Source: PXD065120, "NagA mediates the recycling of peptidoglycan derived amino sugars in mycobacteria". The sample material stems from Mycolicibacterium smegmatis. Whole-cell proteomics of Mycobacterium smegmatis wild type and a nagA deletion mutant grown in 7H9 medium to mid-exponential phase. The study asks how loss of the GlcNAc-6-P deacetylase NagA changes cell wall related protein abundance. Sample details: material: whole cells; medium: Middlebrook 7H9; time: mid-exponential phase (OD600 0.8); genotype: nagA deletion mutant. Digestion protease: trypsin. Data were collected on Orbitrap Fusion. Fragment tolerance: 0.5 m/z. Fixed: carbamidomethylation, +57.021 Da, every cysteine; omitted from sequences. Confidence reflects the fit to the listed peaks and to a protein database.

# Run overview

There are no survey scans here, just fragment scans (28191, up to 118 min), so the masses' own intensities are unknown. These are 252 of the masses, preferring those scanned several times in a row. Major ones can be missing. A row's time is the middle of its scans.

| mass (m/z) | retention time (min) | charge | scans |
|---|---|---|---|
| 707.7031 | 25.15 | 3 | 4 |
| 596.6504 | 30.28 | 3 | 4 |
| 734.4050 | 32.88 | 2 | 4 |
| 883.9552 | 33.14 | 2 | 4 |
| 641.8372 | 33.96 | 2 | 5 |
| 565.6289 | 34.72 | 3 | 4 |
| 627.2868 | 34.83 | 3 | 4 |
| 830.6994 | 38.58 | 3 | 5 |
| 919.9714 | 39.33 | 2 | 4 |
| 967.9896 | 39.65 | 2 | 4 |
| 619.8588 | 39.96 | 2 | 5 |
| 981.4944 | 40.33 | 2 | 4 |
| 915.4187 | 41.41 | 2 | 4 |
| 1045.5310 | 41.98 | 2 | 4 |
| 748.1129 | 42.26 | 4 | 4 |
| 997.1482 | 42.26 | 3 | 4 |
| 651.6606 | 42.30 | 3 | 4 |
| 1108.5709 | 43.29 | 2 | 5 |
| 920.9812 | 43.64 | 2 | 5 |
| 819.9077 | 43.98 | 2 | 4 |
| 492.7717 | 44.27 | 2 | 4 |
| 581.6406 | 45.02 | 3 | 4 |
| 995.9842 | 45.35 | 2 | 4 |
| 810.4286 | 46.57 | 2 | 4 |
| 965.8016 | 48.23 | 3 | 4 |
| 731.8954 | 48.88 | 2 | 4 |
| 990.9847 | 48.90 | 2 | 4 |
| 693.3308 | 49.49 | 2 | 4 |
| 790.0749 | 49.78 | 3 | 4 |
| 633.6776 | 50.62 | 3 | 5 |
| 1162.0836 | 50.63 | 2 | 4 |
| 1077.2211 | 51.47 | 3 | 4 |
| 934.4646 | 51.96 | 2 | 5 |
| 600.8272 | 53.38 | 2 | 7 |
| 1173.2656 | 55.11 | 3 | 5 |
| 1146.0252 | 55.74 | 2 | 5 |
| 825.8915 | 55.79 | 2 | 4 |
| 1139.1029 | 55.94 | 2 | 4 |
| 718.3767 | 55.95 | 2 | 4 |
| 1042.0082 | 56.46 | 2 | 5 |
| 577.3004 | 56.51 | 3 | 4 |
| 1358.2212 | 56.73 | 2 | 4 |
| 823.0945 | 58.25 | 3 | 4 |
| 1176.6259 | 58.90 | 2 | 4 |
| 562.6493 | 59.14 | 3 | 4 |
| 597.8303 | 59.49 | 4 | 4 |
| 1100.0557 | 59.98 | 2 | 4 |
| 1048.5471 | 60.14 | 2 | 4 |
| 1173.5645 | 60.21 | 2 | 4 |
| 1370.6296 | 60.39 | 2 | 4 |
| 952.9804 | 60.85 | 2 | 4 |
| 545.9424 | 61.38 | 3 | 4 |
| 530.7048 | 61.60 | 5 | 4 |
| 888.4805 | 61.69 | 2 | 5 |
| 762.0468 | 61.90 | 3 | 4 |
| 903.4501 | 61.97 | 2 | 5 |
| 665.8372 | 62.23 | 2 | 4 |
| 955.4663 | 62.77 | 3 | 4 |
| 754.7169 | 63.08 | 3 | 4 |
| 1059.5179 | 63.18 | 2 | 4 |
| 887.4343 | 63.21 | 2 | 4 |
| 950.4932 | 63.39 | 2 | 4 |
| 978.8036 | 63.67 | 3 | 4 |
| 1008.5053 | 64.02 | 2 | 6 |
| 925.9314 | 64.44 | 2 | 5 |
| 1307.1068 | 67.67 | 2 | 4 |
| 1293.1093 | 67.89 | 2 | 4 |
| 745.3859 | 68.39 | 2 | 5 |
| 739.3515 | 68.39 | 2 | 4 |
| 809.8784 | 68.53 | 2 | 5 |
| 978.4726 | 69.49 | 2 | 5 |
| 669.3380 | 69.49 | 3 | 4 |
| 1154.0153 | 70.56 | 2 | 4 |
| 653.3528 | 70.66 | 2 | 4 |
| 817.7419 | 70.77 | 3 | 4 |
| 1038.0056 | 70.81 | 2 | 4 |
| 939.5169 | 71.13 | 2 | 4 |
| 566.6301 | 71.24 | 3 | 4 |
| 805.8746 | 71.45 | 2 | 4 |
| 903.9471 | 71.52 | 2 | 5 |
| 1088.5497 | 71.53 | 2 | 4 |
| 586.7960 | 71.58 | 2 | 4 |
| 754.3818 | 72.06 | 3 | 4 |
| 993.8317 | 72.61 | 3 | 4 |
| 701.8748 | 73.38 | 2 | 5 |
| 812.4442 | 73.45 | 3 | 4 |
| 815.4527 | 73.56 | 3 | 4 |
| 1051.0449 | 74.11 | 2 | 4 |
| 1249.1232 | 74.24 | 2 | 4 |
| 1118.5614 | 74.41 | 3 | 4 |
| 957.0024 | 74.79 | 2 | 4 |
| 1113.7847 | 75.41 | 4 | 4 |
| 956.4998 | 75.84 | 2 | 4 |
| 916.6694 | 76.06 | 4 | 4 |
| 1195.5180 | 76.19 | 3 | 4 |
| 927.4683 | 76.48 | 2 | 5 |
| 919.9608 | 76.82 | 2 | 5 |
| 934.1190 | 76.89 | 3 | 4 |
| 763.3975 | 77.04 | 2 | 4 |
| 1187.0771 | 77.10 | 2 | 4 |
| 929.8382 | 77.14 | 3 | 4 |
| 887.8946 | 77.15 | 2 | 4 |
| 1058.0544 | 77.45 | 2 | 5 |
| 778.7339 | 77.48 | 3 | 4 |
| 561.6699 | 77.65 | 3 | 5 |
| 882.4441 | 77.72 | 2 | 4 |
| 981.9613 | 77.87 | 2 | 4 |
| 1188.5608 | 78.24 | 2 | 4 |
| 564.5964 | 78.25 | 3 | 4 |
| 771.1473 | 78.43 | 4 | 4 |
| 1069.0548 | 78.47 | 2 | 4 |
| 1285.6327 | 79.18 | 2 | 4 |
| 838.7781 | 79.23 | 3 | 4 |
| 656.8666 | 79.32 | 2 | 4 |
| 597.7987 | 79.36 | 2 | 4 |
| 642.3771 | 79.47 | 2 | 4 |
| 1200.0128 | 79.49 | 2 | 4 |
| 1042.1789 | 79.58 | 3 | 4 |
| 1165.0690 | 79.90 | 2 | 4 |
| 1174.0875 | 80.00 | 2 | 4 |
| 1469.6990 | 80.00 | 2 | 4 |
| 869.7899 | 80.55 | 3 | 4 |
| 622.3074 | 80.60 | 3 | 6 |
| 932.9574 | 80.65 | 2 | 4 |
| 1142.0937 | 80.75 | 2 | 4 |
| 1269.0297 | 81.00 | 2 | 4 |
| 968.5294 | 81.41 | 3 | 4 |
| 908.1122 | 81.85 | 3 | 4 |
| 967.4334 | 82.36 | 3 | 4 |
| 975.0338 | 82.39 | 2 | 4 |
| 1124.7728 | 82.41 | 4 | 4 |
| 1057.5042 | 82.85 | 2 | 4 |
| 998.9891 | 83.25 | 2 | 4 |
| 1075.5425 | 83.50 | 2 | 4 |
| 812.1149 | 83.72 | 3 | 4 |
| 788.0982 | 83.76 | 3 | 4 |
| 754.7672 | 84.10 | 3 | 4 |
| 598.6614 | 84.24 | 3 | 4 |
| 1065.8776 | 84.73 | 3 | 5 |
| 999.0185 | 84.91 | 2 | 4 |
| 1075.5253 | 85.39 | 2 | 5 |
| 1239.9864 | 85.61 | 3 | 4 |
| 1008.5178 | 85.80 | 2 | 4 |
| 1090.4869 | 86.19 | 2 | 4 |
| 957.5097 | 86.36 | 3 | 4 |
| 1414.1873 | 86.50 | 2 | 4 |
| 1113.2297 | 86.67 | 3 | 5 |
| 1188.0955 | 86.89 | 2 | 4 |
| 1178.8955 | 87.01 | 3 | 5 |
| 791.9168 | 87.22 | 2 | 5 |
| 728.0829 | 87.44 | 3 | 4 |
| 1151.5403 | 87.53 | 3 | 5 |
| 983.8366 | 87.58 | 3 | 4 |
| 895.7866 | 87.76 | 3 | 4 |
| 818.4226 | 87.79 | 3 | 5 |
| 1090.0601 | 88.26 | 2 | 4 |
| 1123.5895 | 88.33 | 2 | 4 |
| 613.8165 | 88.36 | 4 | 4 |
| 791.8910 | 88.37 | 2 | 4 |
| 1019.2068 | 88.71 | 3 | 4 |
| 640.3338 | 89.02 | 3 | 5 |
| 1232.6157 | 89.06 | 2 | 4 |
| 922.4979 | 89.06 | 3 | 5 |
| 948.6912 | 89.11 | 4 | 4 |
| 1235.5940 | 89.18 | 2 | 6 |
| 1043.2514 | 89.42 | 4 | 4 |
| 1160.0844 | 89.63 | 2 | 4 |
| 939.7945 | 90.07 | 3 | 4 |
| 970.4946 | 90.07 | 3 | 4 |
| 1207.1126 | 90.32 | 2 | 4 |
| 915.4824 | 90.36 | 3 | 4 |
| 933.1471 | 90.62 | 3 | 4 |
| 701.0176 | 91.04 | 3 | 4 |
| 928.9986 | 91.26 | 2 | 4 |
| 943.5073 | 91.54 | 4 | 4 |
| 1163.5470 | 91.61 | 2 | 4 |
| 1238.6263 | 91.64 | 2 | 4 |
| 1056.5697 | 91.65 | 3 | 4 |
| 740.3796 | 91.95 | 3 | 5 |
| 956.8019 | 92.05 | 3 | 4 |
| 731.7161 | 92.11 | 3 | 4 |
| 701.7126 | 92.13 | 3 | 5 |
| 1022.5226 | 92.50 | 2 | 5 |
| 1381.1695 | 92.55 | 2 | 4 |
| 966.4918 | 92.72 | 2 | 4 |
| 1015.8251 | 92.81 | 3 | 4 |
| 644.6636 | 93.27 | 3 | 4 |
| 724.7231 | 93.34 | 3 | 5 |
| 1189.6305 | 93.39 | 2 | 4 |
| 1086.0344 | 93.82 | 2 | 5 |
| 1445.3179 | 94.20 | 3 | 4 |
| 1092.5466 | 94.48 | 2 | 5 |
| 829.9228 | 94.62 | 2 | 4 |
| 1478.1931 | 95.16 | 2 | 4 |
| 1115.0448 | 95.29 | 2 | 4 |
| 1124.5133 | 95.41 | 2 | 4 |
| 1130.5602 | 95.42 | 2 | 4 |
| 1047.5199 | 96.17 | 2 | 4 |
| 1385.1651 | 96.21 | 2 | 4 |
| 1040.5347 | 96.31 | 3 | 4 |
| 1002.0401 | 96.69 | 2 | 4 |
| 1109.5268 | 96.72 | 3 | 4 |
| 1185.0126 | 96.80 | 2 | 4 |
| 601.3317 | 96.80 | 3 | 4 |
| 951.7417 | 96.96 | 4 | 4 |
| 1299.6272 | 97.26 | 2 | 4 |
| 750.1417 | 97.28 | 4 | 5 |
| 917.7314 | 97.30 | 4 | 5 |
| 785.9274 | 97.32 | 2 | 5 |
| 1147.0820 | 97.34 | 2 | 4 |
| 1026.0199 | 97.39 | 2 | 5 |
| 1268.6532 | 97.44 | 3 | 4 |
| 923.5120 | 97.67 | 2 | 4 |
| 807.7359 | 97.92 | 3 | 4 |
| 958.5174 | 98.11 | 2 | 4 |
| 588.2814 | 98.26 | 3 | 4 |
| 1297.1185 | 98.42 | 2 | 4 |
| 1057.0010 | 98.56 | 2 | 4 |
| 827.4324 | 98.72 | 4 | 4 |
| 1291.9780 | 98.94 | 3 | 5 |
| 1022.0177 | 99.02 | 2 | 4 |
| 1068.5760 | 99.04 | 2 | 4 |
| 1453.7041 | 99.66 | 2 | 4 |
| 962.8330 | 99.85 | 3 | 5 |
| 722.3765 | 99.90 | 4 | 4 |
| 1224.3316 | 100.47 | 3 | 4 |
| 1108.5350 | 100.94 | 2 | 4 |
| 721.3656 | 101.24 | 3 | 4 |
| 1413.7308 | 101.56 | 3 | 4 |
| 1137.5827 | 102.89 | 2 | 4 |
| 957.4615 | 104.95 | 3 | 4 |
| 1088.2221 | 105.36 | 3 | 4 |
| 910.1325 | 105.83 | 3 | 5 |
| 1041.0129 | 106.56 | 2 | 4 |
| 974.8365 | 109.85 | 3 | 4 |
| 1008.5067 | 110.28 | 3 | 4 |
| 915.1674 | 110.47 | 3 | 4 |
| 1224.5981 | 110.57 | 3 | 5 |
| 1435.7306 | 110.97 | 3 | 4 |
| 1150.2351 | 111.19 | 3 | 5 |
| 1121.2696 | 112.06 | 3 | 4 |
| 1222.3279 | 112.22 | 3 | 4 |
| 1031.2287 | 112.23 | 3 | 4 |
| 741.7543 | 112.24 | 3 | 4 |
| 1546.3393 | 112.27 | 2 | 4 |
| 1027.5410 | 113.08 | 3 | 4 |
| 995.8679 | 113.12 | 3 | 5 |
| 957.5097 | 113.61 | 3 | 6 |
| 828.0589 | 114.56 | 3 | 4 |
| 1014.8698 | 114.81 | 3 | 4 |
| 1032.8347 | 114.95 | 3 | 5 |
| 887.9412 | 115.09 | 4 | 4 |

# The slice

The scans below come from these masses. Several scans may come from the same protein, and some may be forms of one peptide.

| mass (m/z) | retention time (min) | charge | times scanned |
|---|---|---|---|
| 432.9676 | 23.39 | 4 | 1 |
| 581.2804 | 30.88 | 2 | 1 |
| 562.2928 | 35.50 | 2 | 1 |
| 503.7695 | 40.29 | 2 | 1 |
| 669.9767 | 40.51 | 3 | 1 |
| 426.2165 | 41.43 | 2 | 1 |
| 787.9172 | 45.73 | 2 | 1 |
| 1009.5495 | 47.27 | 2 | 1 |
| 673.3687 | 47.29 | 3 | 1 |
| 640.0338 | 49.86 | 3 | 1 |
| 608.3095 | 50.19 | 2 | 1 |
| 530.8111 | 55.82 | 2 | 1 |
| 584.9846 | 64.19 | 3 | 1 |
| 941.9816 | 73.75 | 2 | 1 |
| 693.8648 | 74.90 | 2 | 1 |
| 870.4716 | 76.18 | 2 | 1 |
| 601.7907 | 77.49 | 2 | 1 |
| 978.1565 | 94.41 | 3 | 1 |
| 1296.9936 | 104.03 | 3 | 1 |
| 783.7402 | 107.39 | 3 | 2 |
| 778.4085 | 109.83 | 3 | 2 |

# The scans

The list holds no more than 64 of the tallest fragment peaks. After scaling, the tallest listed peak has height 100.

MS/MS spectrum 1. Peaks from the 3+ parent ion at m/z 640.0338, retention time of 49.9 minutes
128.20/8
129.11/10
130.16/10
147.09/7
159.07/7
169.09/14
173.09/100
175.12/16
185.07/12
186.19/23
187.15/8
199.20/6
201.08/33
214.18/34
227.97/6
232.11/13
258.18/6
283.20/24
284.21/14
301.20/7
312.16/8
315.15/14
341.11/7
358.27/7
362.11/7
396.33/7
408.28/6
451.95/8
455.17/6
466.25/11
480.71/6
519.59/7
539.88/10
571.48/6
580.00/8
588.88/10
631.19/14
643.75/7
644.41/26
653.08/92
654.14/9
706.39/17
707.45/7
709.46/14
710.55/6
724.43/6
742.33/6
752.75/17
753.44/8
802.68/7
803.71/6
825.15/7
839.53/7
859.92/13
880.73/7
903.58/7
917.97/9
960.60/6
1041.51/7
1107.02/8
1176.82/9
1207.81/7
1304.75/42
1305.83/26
Interpreted peaks:
- 147.09: y1
- 724.43: y7
- 1207.81: y11
- 1304.75: y12
- 653.08: y12²⁺
- 709.46: y13²⁺
- 752.75: y14²⁺
- 802.68: y15²⁺
- 859.92: y16²⁺
- 201.08: b2
- 315.15: b3
- 129.11: y1-H2O
- 130.16: y1-NH3
- 258.18: y2-NH3
- 396.33: b4-H2O
- 588.88: b11-H2O²⁺
- 173.09: a2
- 1305.83: y12+i
Candidates:
#1 TVNVSIPTILRPHTGGQK: very strong

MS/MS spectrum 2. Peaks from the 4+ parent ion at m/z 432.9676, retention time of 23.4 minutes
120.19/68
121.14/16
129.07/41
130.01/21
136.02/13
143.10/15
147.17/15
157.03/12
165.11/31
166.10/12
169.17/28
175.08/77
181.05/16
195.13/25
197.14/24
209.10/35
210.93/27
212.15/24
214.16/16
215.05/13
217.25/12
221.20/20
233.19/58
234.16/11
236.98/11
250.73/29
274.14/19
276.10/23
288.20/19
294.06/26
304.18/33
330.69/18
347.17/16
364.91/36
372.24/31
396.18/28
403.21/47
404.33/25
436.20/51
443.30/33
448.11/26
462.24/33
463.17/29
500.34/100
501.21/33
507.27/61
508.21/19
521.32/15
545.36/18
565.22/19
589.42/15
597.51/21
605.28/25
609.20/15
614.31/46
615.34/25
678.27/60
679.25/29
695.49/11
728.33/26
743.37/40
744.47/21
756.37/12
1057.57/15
Interpreted peaks:
- 175.08: y1
- 304.18: y2
- 403.21: y3
- 500.34: y4
- 250.73: y4²⁺
- 614.31: y5
- 743.37: y6
- 436.20: y7²⁺
- 597.51: y10²⁺
- 233.19: a2
- 120.19: imm(F)
- 501.21: y4+i
- 744.47: y6+i
Candidates:
#1 LFQM[Oxidation]HANKENPVER: very strong

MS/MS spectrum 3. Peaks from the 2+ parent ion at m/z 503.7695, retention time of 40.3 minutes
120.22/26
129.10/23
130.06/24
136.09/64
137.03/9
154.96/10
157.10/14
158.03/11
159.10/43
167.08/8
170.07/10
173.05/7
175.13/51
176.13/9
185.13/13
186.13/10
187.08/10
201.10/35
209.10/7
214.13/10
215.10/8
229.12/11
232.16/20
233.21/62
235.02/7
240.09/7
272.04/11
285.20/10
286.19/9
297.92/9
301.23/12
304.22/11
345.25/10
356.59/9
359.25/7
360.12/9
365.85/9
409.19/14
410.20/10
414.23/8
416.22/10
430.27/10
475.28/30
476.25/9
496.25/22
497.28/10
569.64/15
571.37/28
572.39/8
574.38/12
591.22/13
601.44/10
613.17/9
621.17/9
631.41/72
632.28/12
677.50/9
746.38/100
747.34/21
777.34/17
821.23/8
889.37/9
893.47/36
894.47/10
Interpreted peaks:
- 175.13: y1
- 475.28: y4
- 574.38: y5
- 631.41: y6
- 746.38: y7
- 893.47: y8
- 157.10: y1-H2O
- 359.25: b3-NH3
- 233.21: a2
- 120.22: imm(F)
- 476.25: y4+i
- 632.28: y6+i
- 747.34: y7+i
- 894.47: y8+i
Candidates:
#1 IFDGVSNVR: very strong

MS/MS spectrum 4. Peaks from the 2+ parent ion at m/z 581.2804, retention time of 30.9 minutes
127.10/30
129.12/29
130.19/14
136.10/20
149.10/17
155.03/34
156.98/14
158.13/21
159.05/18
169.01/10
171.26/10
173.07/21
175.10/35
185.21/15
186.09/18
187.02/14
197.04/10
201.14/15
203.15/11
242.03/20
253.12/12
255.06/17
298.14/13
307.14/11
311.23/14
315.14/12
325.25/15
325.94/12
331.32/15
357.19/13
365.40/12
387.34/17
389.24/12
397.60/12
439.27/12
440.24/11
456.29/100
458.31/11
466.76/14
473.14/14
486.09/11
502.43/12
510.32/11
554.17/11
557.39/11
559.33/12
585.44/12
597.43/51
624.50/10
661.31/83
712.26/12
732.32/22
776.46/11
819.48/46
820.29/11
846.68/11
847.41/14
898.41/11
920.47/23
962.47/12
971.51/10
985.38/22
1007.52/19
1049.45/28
Interpreted peaks:
- 175.10: y1
- 456.29: y4
- 585.44: y5
- 732.32: y6
- 819.48: y7
- 920.47: y8
- 1007.52: y9
- 155.03: b2
- 242.03: b3
- 158.13: y1-NH3
- 439.27: y4-NH3
- 325.25: b4-H2O
- 559.33: b6-H2O
- 127.10: a2
- 315.14: a4
- 820.29: y7+i
Candidates:
#1 GPSTSFEPPSR: very strong

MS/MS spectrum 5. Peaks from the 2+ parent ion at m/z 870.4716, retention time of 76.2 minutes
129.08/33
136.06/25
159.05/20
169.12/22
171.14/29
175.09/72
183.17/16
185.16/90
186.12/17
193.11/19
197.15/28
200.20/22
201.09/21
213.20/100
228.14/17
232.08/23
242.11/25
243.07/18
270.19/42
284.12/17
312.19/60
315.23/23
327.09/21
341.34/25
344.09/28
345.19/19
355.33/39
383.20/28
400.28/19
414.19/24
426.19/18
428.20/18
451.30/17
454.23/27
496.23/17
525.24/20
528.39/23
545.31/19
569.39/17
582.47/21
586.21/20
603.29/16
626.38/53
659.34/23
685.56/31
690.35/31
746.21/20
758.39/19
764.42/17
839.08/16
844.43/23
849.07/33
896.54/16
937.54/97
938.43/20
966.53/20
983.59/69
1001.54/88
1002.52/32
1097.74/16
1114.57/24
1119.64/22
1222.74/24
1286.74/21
Interpreted peaks:
- 175.09: y1
- 345.19: y3
- 690.35: y6
- 1001.54: y9
- 1114.57: y10
- 1286.74: y12
- 764.42: y15²⁺
- 213.20: b2
- 312.19: b3
- 383.20: b4
- 454.23: b5
- 626.38: b7
- 270.19: y2-H2O
- 185.16: a2
- 284.12: a3
- 426.19: a5
- 1002.52: y9+i
Candidates:
#1 LVVAAGDIPVDTPM[Oxidation]GLR: very strong

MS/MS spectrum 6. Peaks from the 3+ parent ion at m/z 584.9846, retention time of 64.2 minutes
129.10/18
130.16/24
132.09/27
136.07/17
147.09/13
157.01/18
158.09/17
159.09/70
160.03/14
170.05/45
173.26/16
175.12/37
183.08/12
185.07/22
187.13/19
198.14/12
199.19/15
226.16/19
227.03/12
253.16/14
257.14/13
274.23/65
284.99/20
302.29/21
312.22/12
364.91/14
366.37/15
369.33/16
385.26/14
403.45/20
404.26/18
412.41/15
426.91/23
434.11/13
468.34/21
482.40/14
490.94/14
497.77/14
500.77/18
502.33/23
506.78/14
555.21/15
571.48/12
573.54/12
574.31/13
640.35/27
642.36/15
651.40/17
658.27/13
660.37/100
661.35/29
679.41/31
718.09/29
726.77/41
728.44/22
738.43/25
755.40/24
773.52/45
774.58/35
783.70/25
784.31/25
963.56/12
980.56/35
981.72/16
Interpreted peaks:
- 175.12: y1
- 274.23: y2
- 502.33: y4
- 660.37: y6
- 773.52: y7
- 726.77: y13²⁺
- 784.31: y14²⁺
- 571.48: b4
- 755.40: b6
- 426.91: b7²⁺
- 980.56: b8
- 385.26: y3-H2O
- 642.36: y6-H2O
- 651.40: b5-NH3
- 738.43: b6-NH3
- 640.35: a5
- 302.29: y5²⁺ or b2
- 490.94: b8²⁺ or y9-H2O²⁺
- 159.09: imm(W)
- 661.35: y6+i
- 981.72: b8+i
Candidates:
#1 WDIRPSPQLGTVEVR: very strong

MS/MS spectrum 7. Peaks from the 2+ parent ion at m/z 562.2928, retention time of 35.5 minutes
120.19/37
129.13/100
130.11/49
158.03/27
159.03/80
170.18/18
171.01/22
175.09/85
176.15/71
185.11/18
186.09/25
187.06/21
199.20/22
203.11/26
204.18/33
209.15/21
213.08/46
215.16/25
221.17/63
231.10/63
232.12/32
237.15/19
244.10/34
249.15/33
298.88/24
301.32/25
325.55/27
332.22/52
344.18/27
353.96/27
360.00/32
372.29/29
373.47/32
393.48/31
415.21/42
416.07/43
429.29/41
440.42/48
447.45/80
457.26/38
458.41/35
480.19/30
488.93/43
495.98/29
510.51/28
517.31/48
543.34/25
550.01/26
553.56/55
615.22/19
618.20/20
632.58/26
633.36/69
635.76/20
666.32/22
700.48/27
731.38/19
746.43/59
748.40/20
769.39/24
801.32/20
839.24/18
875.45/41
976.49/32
Interpreted peaks:
- 204.18: y2
- 332.22: y3
- 447.45: y4
- 633.36: y5
- 746.43: y6
- 875.45: y7
- 976.49: y8
- 488.93: y8²⁺
- 249.15: b2
- 129.13: y1-H2O
- 186.09: y2-H2O
- 231.10: b2-H2O
- 221.17: a2
- 553.56: parent-H2O²⁺
- 159.03: imm(W)
Candidates:
#1 FTEIWDKGK: very strong

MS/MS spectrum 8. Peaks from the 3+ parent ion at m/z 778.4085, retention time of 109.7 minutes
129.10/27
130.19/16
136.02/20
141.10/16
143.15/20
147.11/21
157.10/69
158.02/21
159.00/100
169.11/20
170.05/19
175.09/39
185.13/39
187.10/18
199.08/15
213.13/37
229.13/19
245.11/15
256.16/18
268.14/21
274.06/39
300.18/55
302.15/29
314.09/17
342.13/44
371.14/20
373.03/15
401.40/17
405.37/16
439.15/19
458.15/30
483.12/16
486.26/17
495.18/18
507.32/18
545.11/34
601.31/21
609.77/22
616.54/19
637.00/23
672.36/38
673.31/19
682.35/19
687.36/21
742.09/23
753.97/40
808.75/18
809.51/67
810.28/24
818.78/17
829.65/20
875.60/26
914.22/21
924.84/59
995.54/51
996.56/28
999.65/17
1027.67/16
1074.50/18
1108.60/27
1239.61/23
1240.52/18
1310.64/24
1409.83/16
Interpreted peaks:
- 175.09: y1
- 401.40: y3
- 601.31: y5
- 672.36: y6
- 809.51: y7
- 405.37: y7²⁺
- 995.54: y8
- 1108.60: y9
- 1239.61: y10
- 1310.64: y11
- 1409.83: y12
- 753.97: y13²⁺
- 818.78: y14²⁺
- 924.84: y16²⁺
- 185.13: b2
- 300.18: b3
- 486.26: b4
- 157.10: a2 or y1-H2O
- 159.00: imm(W)
- 673.31: y6+i
- 996.56: y8+i
- 1240.52: y10+i
Candidates:
#1 ALDWPDEPVAMLWHAVTLLR: very strong

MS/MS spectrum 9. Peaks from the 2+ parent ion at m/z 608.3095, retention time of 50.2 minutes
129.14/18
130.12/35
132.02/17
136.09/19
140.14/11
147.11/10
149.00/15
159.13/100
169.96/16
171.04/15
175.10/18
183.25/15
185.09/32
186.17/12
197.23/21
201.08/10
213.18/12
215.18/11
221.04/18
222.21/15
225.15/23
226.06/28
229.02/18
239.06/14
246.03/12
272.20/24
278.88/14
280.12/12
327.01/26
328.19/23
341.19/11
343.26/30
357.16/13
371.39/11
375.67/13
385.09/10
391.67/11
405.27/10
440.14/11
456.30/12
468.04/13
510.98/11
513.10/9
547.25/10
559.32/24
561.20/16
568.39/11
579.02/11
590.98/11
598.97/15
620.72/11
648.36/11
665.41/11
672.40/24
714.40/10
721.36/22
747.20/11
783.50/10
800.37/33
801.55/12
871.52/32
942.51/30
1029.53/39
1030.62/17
Interpreted peaks:
- 175.10: y1
- 272.20: y2
- 343.26: y3
- 559.32: y5
- 672.40: y6
- 800.37: y7
- 871.52: y8
- 942.51: y9
- 1029.53: y10
- 801.55: y7+i
- 1030.62: y10+i
Candidates:
#1 WSAAQLTDAPR: very strong

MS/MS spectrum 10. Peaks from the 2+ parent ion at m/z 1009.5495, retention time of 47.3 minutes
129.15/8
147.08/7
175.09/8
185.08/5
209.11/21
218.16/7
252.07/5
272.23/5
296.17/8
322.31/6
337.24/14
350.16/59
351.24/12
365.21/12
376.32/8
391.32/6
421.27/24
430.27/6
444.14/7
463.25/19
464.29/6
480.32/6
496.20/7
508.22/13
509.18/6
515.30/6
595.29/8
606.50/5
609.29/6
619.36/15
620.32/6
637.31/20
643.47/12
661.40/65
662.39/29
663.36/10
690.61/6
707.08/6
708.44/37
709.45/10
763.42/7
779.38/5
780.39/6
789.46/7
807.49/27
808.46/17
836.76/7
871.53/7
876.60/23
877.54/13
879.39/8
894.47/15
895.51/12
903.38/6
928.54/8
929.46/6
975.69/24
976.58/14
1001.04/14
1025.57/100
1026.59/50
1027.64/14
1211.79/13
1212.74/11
Interpreted peaks:
- 147.08: y1
- 218.16: y2
- 376.32: y4
- 463.25: y5
- 661.40: y7
- 871.53: y9
- 928.54: y10
- 1025.57: y11
- 1211.79: y13
- 606.50: y13²⁺
- 350.16: b3
- 421.27: b4
- 508.22: b5
- 637.31: b6
- 708.44: b7
- 807.49: b8
- 894.47: b9
- 129.15: y1-H2O
- 619.36: b6-H2O
- 789.46: b8-H2O
- 876.60: b9-H2O
- 185.08: a2
- 322.31: a3
- 480.32: a5
- 609.29: a6
- 779.38: a8
- 351.24: b3+i
- 464.29: y5+i
- 662.39: y7+i
- 709.45: b7+i
- 808.46: b8+i
- 877.54: b9-H2O+i
- 929.46: y10+i
- 1026.59: y11+i
- 1212.74: y13+i
Candidates:
#1 VLHASEAVSVPGPIPTSGTAK: very strong

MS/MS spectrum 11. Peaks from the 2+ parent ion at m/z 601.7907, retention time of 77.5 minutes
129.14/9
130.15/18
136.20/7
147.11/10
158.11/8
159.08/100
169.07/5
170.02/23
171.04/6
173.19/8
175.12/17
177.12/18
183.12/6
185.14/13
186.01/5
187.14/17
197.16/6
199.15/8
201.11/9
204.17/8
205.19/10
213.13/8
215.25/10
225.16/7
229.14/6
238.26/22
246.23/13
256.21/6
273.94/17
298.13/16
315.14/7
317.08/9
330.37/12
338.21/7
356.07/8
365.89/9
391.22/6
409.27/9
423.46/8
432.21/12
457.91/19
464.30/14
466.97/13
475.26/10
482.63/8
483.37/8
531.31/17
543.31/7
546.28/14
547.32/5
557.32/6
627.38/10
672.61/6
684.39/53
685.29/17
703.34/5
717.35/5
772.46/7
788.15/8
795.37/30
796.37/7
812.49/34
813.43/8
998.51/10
Interpreted peaks:
- 175.12: y1
- 246.23: y2
- 464.30: y4
- 627.38: y5
- 684.39: y6
- 812.49: y7
- 998.51: y8
- 205.19: b2
- 391.22: b3
- 158.11: y1-NH3
- 229.14: y2-NH3
- 795.37: y7-NH3
- 187.14: b2-H2O
- 177.12: a2
- 136.20: imm(Y)
- 159.08: imm(W)
- 685.29: y6+i
- 796.37: y7-NH3+i
- 813.43: y7+i
Candidates:
#1 GFWQGYFAAR: very strong

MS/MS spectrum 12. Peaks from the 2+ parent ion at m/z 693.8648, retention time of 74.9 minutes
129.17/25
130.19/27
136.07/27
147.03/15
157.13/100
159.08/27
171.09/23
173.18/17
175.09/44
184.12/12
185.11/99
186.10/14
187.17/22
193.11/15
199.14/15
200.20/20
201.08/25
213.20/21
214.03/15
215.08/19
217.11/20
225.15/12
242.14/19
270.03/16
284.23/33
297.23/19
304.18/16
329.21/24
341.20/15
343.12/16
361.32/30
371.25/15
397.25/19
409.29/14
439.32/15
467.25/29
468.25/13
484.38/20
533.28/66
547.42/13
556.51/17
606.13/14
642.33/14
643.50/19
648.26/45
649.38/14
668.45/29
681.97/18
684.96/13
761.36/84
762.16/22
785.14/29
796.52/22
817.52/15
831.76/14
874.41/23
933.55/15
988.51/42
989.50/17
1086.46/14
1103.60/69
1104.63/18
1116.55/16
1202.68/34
Interpreted peaks:
- 175.09: y1
- 361.32: y3
- 533.28: y5
- 648.26: y6
- 761.36: y7
- 874.41: y8
- 988.51: y9
- 1103.60: y10
- 1202.68: y11
- 185.11: b2
- 284.23: b3
- 1086.46: y10-NH3
- 371.25: a4
- 157.13: a2 or y1-H2O
- 684.96: parent-H2O²⁺
- 649.38: y6+i
- 762.16: y7+i
- 989.50: y9+i
- 1104.63: y10+i
Candidates:
#1 AIVDNLLDGDVSR: very strong

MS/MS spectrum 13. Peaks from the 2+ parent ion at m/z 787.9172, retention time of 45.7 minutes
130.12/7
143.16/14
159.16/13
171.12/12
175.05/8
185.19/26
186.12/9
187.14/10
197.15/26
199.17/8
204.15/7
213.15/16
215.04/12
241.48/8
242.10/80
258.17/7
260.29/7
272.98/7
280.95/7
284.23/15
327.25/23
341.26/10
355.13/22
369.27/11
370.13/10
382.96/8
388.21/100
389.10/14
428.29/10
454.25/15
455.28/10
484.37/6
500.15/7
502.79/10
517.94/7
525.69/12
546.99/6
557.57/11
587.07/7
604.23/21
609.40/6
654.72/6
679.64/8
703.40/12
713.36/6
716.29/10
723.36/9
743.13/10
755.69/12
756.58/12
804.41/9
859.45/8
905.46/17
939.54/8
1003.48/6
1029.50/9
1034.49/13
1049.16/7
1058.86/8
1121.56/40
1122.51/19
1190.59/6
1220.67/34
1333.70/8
Interpreted peaks:
- 204.15: y2
- 388.21: y4
- 604.23: y6
- 703.40: y7
- 804.41: y8
- 905.46: y9
- 1034.49: y10
- 517.94: y10²⁺
- 1121.56: y11
- 1220.67: y12
- 1333.70: y13
- 143.16: b2
- 242.10: b3
- 355.13: b4
- 454.25: b5
- 130.12: y1-NH3
- 187.14: y2-NH3
- 327.25: a4
- 389.10: y4+i
- 1122.51: y11+i
Candidates:
#1 AAVIVSETTVTDPSGK: very strong

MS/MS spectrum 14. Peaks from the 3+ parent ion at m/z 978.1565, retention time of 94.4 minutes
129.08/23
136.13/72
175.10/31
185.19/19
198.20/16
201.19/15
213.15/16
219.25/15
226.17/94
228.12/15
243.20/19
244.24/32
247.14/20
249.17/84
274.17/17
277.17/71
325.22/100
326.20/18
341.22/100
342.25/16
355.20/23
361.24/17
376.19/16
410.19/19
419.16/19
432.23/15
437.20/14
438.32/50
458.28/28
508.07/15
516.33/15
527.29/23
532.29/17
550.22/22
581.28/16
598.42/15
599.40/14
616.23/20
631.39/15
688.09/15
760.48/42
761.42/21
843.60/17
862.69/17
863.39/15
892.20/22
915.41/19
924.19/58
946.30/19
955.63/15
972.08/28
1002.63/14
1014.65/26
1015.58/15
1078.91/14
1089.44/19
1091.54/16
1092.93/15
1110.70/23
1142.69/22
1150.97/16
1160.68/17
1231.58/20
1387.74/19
Interpreted peaks:
- 244.24: y2
- 341.22: y3
- 1002.63: y8
- 1089.44: y9
- 1160.68: y10
- 1231.58: y11
- 924.19: y17²⁺
- 1142.69: y21²⁺
- 277.17: b2
- 376.19: b3
- 325.22: b6²⁺
- 129.08: y1-H2O
- 226.17: y2-H2O
- 631.39: b6-H2O
- 249.17: a2
- 136.13: imm(Y)
Candidates:
#1 YLVDGTPQVLPTFGNVAASFHM[Oxidation]TEPPK: strong

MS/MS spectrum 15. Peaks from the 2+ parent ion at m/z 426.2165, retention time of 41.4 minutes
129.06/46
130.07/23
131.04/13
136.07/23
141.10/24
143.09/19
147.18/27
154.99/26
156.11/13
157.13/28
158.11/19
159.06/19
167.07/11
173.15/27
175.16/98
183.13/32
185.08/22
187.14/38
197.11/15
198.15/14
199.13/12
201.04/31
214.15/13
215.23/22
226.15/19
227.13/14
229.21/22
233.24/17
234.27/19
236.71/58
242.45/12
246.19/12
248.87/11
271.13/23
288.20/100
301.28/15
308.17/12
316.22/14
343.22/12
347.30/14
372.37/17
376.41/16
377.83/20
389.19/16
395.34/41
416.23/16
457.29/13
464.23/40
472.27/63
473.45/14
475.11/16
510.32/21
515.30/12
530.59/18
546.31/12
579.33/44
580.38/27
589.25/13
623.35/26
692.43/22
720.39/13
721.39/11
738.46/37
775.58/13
Interpreted peaks:
- 175.16: y1
- 395.34: y3
- 510.32: y4
- 623.35: y5
- 738.46: y6
- 229.21: b2
- 457.29: b4
- 157.13: y1-H2O
- 720.39: y6-H2O
- 136.07: imm(Y)
Candidates:
#1 IDLDGYR: very strong

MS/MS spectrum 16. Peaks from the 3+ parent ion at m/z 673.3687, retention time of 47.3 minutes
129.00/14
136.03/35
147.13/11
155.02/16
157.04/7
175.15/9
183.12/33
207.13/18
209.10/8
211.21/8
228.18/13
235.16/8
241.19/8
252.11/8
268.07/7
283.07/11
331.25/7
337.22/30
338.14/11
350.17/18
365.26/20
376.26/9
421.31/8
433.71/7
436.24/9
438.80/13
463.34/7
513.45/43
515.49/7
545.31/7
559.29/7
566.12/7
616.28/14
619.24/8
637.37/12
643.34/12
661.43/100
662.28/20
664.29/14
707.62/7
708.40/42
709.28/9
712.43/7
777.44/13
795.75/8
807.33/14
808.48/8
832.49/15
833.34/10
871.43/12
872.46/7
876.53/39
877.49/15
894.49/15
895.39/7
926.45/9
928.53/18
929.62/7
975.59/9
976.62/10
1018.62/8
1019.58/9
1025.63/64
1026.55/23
The same neutral mass as scan 10, in a different charge state and at about the same time. Recurring here: scan 10's b9, y1, y4, y5, y7, y9, y10 and y11.
Interpreted peaks:
- 147.13: y1
- 376.26: y4
- 463.34: y5
- 661.43: y7
- 331.25: y7²⁺
- 871.43: y9
- 436.24: y9²⁺
- 928.53: y10
- 1025.63: y11
- 513.45: y11²⁺
- 350.17: b3
- 421.31: b4
- 211.21: b4²⁺
- 637.37: b6
- 708.40: b7
- 807.33: b8
- 894.49: b9
- 643.34: y7-H2O
- 619.24: b6-H2O
- 876.53: b9-H2O
- 975.59: b10-H2O
- 662.28: y7+i
- 709.28: b7+i
- 808.48: b8+i
- 872.46: y9+i
- 877.49: b9-H2O+i
- 895.39: b9+i
- 929.62: y10+i
- 1026.55: y11+i
Candidates:
#1 VLHASEAVSVPGPIPTSGTAK: very strong

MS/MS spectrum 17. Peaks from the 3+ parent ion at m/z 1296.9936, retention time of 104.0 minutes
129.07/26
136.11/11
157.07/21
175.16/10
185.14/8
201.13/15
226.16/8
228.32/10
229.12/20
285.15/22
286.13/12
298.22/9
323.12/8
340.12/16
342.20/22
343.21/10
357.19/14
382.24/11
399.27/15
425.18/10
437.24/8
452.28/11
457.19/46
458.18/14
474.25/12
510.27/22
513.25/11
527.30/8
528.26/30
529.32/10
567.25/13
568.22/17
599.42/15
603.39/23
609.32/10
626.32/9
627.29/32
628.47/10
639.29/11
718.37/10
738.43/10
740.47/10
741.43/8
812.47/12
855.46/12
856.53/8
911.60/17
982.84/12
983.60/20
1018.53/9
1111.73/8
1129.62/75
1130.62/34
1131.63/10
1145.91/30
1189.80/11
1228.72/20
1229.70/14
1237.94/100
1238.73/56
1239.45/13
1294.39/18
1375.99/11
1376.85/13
Interpreted peaks:
- 175.16: y1
- 474.25: y4
- 603.39: y5
- 718.37: y6
- 1129.62: y10
- 1228.72: y11
- 1145.91: y21²⁺
- 1237.94: y23²⁺
- 1294.39: y24²⁺
- 1375.99: y25²⁺
- 285.15: b3
- 382.24: b4
- 513.25: b5
- 626.32: b6
- 812.47: b8
- 609.32: b6-NH3
- 129.07: a2
- 157.07: b2 or y1-H2O
- 911.60: b9 or y25-H2O³⁺
- 136.11: imm(Y)
- 1130.62: y10+i
- 1229.70: y11+i
Candidates:
#1 GVQPMLDAVIDYLPSPLDVESVQGHVPGKEDEVISR: very strong

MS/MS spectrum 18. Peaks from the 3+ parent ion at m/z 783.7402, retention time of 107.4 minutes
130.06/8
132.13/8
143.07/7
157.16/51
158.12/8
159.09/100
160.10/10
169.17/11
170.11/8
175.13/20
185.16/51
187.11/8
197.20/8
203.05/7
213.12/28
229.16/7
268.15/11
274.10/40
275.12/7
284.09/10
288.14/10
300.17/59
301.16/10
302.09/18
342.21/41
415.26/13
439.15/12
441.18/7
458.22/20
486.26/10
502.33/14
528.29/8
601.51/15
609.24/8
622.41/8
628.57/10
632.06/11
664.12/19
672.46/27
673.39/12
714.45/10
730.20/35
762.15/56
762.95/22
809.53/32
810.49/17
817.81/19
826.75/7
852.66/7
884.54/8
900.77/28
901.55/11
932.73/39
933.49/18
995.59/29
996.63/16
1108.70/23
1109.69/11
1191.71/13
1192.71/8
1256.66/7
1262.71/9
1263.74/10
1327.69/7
Relative to scan 8, the neutral mass is about 16.00 Da heavier. The peaks in common include scan 8's b3, b4, y1, y5, y6, y7, y8 and y9. Shifted by that mass, divided by the ion's charge: that scan's y13²⁺ to 762.15, y14²⁺ to 826.75, y16²⁺ to 932.73.
Interpreted peaks:
- 175.13: y1
- 288.14: y2
- 502.33: y4
- 601.51: y5
- 672.46: y6
- 809.53: y7
- 995.59: y8
- 1108.70: y9
- 628.57: y10²⁺
- 664.12: y11²⁺
- 762.15: y13²⁺
- 826.75: y14²⁺
- 932.73: y16²⁺
- 622.41: y16³⁺
- 185.16: b2
- 300.17: b3
- 486.26: b4
- 458.22: a4
- 157.16: a2 or y1-H2O
- 159.09: imm(W)
- 673.39: y6+i
- 810.49: y7+i
- 996.63: y8+i
- 1109.69: y9+i
Candidates:
#1 ALDWPDEPVAM[Oxidation]LWHAVTLLR: very strong

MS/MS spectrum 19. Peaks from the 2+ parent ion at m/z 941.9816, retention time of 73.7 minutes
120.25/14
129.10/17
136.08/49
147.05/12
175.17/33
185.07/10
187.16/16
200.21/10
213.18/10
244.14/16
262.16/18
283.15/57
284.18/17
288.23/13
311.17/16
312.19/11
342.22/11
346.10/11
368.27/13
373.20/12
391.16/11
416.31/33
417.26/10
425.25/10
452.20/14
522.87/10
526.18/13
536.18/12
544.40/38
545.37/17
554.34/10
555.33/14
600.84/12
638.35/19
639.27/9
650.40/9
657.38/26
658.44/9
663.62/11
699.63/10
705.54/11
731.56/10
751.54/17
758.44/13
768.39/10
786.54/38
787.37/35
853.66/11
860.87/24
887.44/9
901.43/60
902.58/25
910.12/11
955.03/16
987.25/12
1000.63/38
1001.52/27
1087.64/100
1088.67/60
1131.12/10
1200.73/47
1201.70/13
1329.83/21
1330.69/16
Interpreted peaks:
- 175.17: y1
- 288.23: y2
- 416.31: y4
- 544.40: y5
- 657.38: y6
- 786.54: y7
- 901.43: y8
- 1000.63: y9
- 1087.64: y10
- 1200.73: y11
- 600.84: y11²⁺
- 1329.83: y12
- 758.44: y14²⁺
- 311.17: b2
- 368.27: b3
- 425.25: b4
- 554.34: b5
- 342.22: y3-NH3
- 536.18: b5-H2O
- 283.15: a2
- 526.18: a5
- 768.39: a7
- 120.25: imm(F)
- 417.26: y4+i
- 545.37: y5+i
- 658.44: y6+i
- 902.58: y8+i
- 1001.52: y9+i
- 1088.67: y10+i
- 1201.70: y11+i
- 1330.69: y12+i
Candidates:
#1 YFGGEELSVDEIKGAIR: very strong

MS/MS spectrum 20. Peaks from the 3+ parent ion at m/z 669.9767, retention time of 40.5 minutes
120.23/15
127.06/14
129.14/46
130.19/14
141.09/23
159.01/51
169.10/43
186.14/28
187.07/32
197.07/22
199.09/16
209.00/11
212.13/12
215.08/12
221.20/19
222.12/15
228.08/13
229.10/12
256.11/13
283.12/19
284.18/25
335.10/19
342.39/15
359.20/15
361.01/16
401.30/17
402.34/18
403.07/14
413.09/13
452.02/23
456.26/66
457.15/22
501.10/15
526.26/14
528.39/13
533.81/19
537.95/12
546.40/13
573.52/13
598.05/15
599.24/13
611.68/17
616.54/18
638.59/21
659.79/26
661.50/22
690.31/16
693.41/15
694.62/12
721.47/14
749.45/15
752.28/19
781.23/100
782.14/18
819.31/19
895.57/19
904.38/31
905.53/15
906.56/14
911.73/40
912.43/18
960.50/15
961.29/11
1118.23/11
Interpreted peaks:
- 359.20: y3
- 456.26: y4
- 819.31: y7
- 659.79: y12²⁺
- 752.28: y14²⁺
- 781.23: y15²⁺
- 911.73: y18²⁺
- 187.07: b2
- 904.38: b10
- 501.10: b11²⁺
- 169.10: b2-H2O
- 283.12: b4-H2O
- 159.01: a2
- 120.23: imm(F)
- 457.15: y4+i
- 905.53: b10+i
Candidates:
#1 GEGGFGGERGPSTSFEPPSR: very strong

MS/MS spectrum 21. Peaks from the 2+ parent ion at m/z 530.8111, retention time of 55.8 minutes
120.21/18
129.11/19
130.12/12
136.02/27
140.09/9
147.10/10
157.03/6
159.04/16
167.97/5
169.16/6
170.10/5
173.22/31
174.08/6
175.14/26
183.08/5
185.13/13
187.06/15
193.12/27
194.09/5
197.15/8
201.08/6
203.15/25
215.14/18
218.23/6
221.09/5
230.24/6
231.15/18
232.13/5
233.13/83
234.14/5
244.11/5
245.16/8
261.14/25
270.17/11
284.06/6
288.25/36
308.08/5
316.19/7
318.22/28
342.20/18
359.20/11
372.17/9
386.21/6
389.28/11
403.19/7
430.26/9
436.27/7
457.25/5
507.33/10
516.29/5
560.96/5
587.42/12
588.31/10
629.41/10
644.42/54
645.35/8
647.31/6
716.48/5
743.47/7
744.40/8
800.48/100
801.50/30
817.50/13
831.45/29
Interpreted peaks:
- 175.14: y1
- 359.20: y3
- 430.26: y4
- 644.42: y6
- 743.47: y7
- 372.17: y7²⁺
- 800.48: y8
- 457.25: y9²⁺
- 261.14: b2
- 318.22: b3
- 157.03: y1-H2O
- 245.16: y2-NH3
- 342.20: y3-NH3
- 233.13: a2
- 389.28: a4
- 645.35: y6+i
- 801.50: y8+i
Candidates:
#1 FIGVLTAPSR: very strong

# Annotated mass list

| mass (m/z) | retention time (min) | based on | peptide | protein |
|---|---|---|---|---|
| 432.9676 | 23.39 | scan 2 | LFQM[Oxidation]HANKENPVER | fusA |
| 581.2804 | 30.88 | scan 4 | GPSTSFEPPSR | MaoC-like dehydratase (I7FLM5) |
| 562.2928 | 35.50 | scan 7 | FTEIWDKGK | MaoC-like dehydratase (I7FLM5) |
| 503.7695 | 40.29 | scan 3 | IFDGVSNVR | MSMEG_0836 |
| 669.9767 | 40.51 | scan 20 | GEGGFGGERGPSTSFEPPSR | MaoC-like dehydratase (I7FLM5) |
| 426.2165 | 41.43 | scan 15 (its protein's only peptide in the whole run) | IDLDGYR | Acetyl-CoA acetyltransferase (I7FKH8) (rests on one peptide) |
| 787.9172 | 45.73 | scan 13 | AAVIVSETTVTDPSGK | MaoC-like dehydratase (I7FLM5) |
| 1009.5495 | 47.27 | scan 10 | VLHASEAVSVPGPIPTSGTAK | MaoC-like dehydratase (I7FLM5) |
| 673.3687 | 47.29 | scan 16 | VLHASEAVSVPGPIPTSGTAK | MaoC-like dehydratase (I7FLM5) |
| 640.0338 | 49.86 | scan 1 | TVNVSIPTILRPHTGGQK | ThiS family protein (A0R1X3) |
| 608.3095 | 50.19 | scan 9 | WSAAQLTDAPR | MSMEG_0836 |
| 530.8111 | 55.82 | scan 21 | FIGVLTAPSR | MaoC-like dehydratase (I7FLM5) |
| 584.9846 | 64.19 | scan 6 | WDIRPSPQLGTVEVR | MSMEG_0836 |
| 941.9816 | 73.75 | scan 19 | YFGGEELSVDEIKGAIR | fusA |
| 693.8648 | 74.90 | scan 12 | AIVDNLLDGDVSR | MaoC-like dehydratase (I7FLM5) |
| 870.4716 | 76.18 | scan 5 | LVVAAGDIPVDTPM[Oxidation]GLR | SalK (A0QXC6) |
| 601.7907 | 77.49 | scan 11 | GFWQGYFAAR | SalK (A0QXC6) |
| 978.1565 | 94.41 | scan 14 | YLVDGTPQVLPTFGNVAASFHM[Oxidation]TEPPK | MaoC-like dehydratase (I7FLM5) |
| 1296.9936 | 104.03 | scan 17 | GVQPMLDAVIDYLPSPLDVESVQGHVPGKEDEVISR | fusA |
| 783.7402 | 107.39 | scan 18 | ALDWPDEPVAM[Oxidation]LWHAVTLLR | SalK (A0QXC6) |
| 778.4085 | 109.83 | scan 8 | ALDWPDEPVAMLWHAVTLLR | SalK (A0QXC6) |

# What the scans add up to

- Scans 2, 17 and 19: 3 peptides of Elongation factor G (fusA, A4ZHU4). These scans cover residues 234-250, 271-306 and 360-373 of its 701 residues.
- Scans 3, 6 and 9: 3 peptides of Putative glutamate--cysteine ligase 2-1 (MSMEG_0836, A0QQQ2). These scans cover residues 108-118 and 228-251 of its 376 residues.
- Scans 4, 7, 10, 12, 13, 14, 16, 20 and 21: 8 peptides of MaoC-like dehydratase (MSMEI_5782, I7FLM5). These scans cover residues 46-72, 85-105, 110-134, 147-166, 222-234 and 263-272 of its 286 residues.
- Scans 5, 8, 11 and 18: 3 peptides of SalK (MSMEG_3253, A0QXC6). These scans cover residues 39-48, 138-157 and 267-283 of its 295 residues.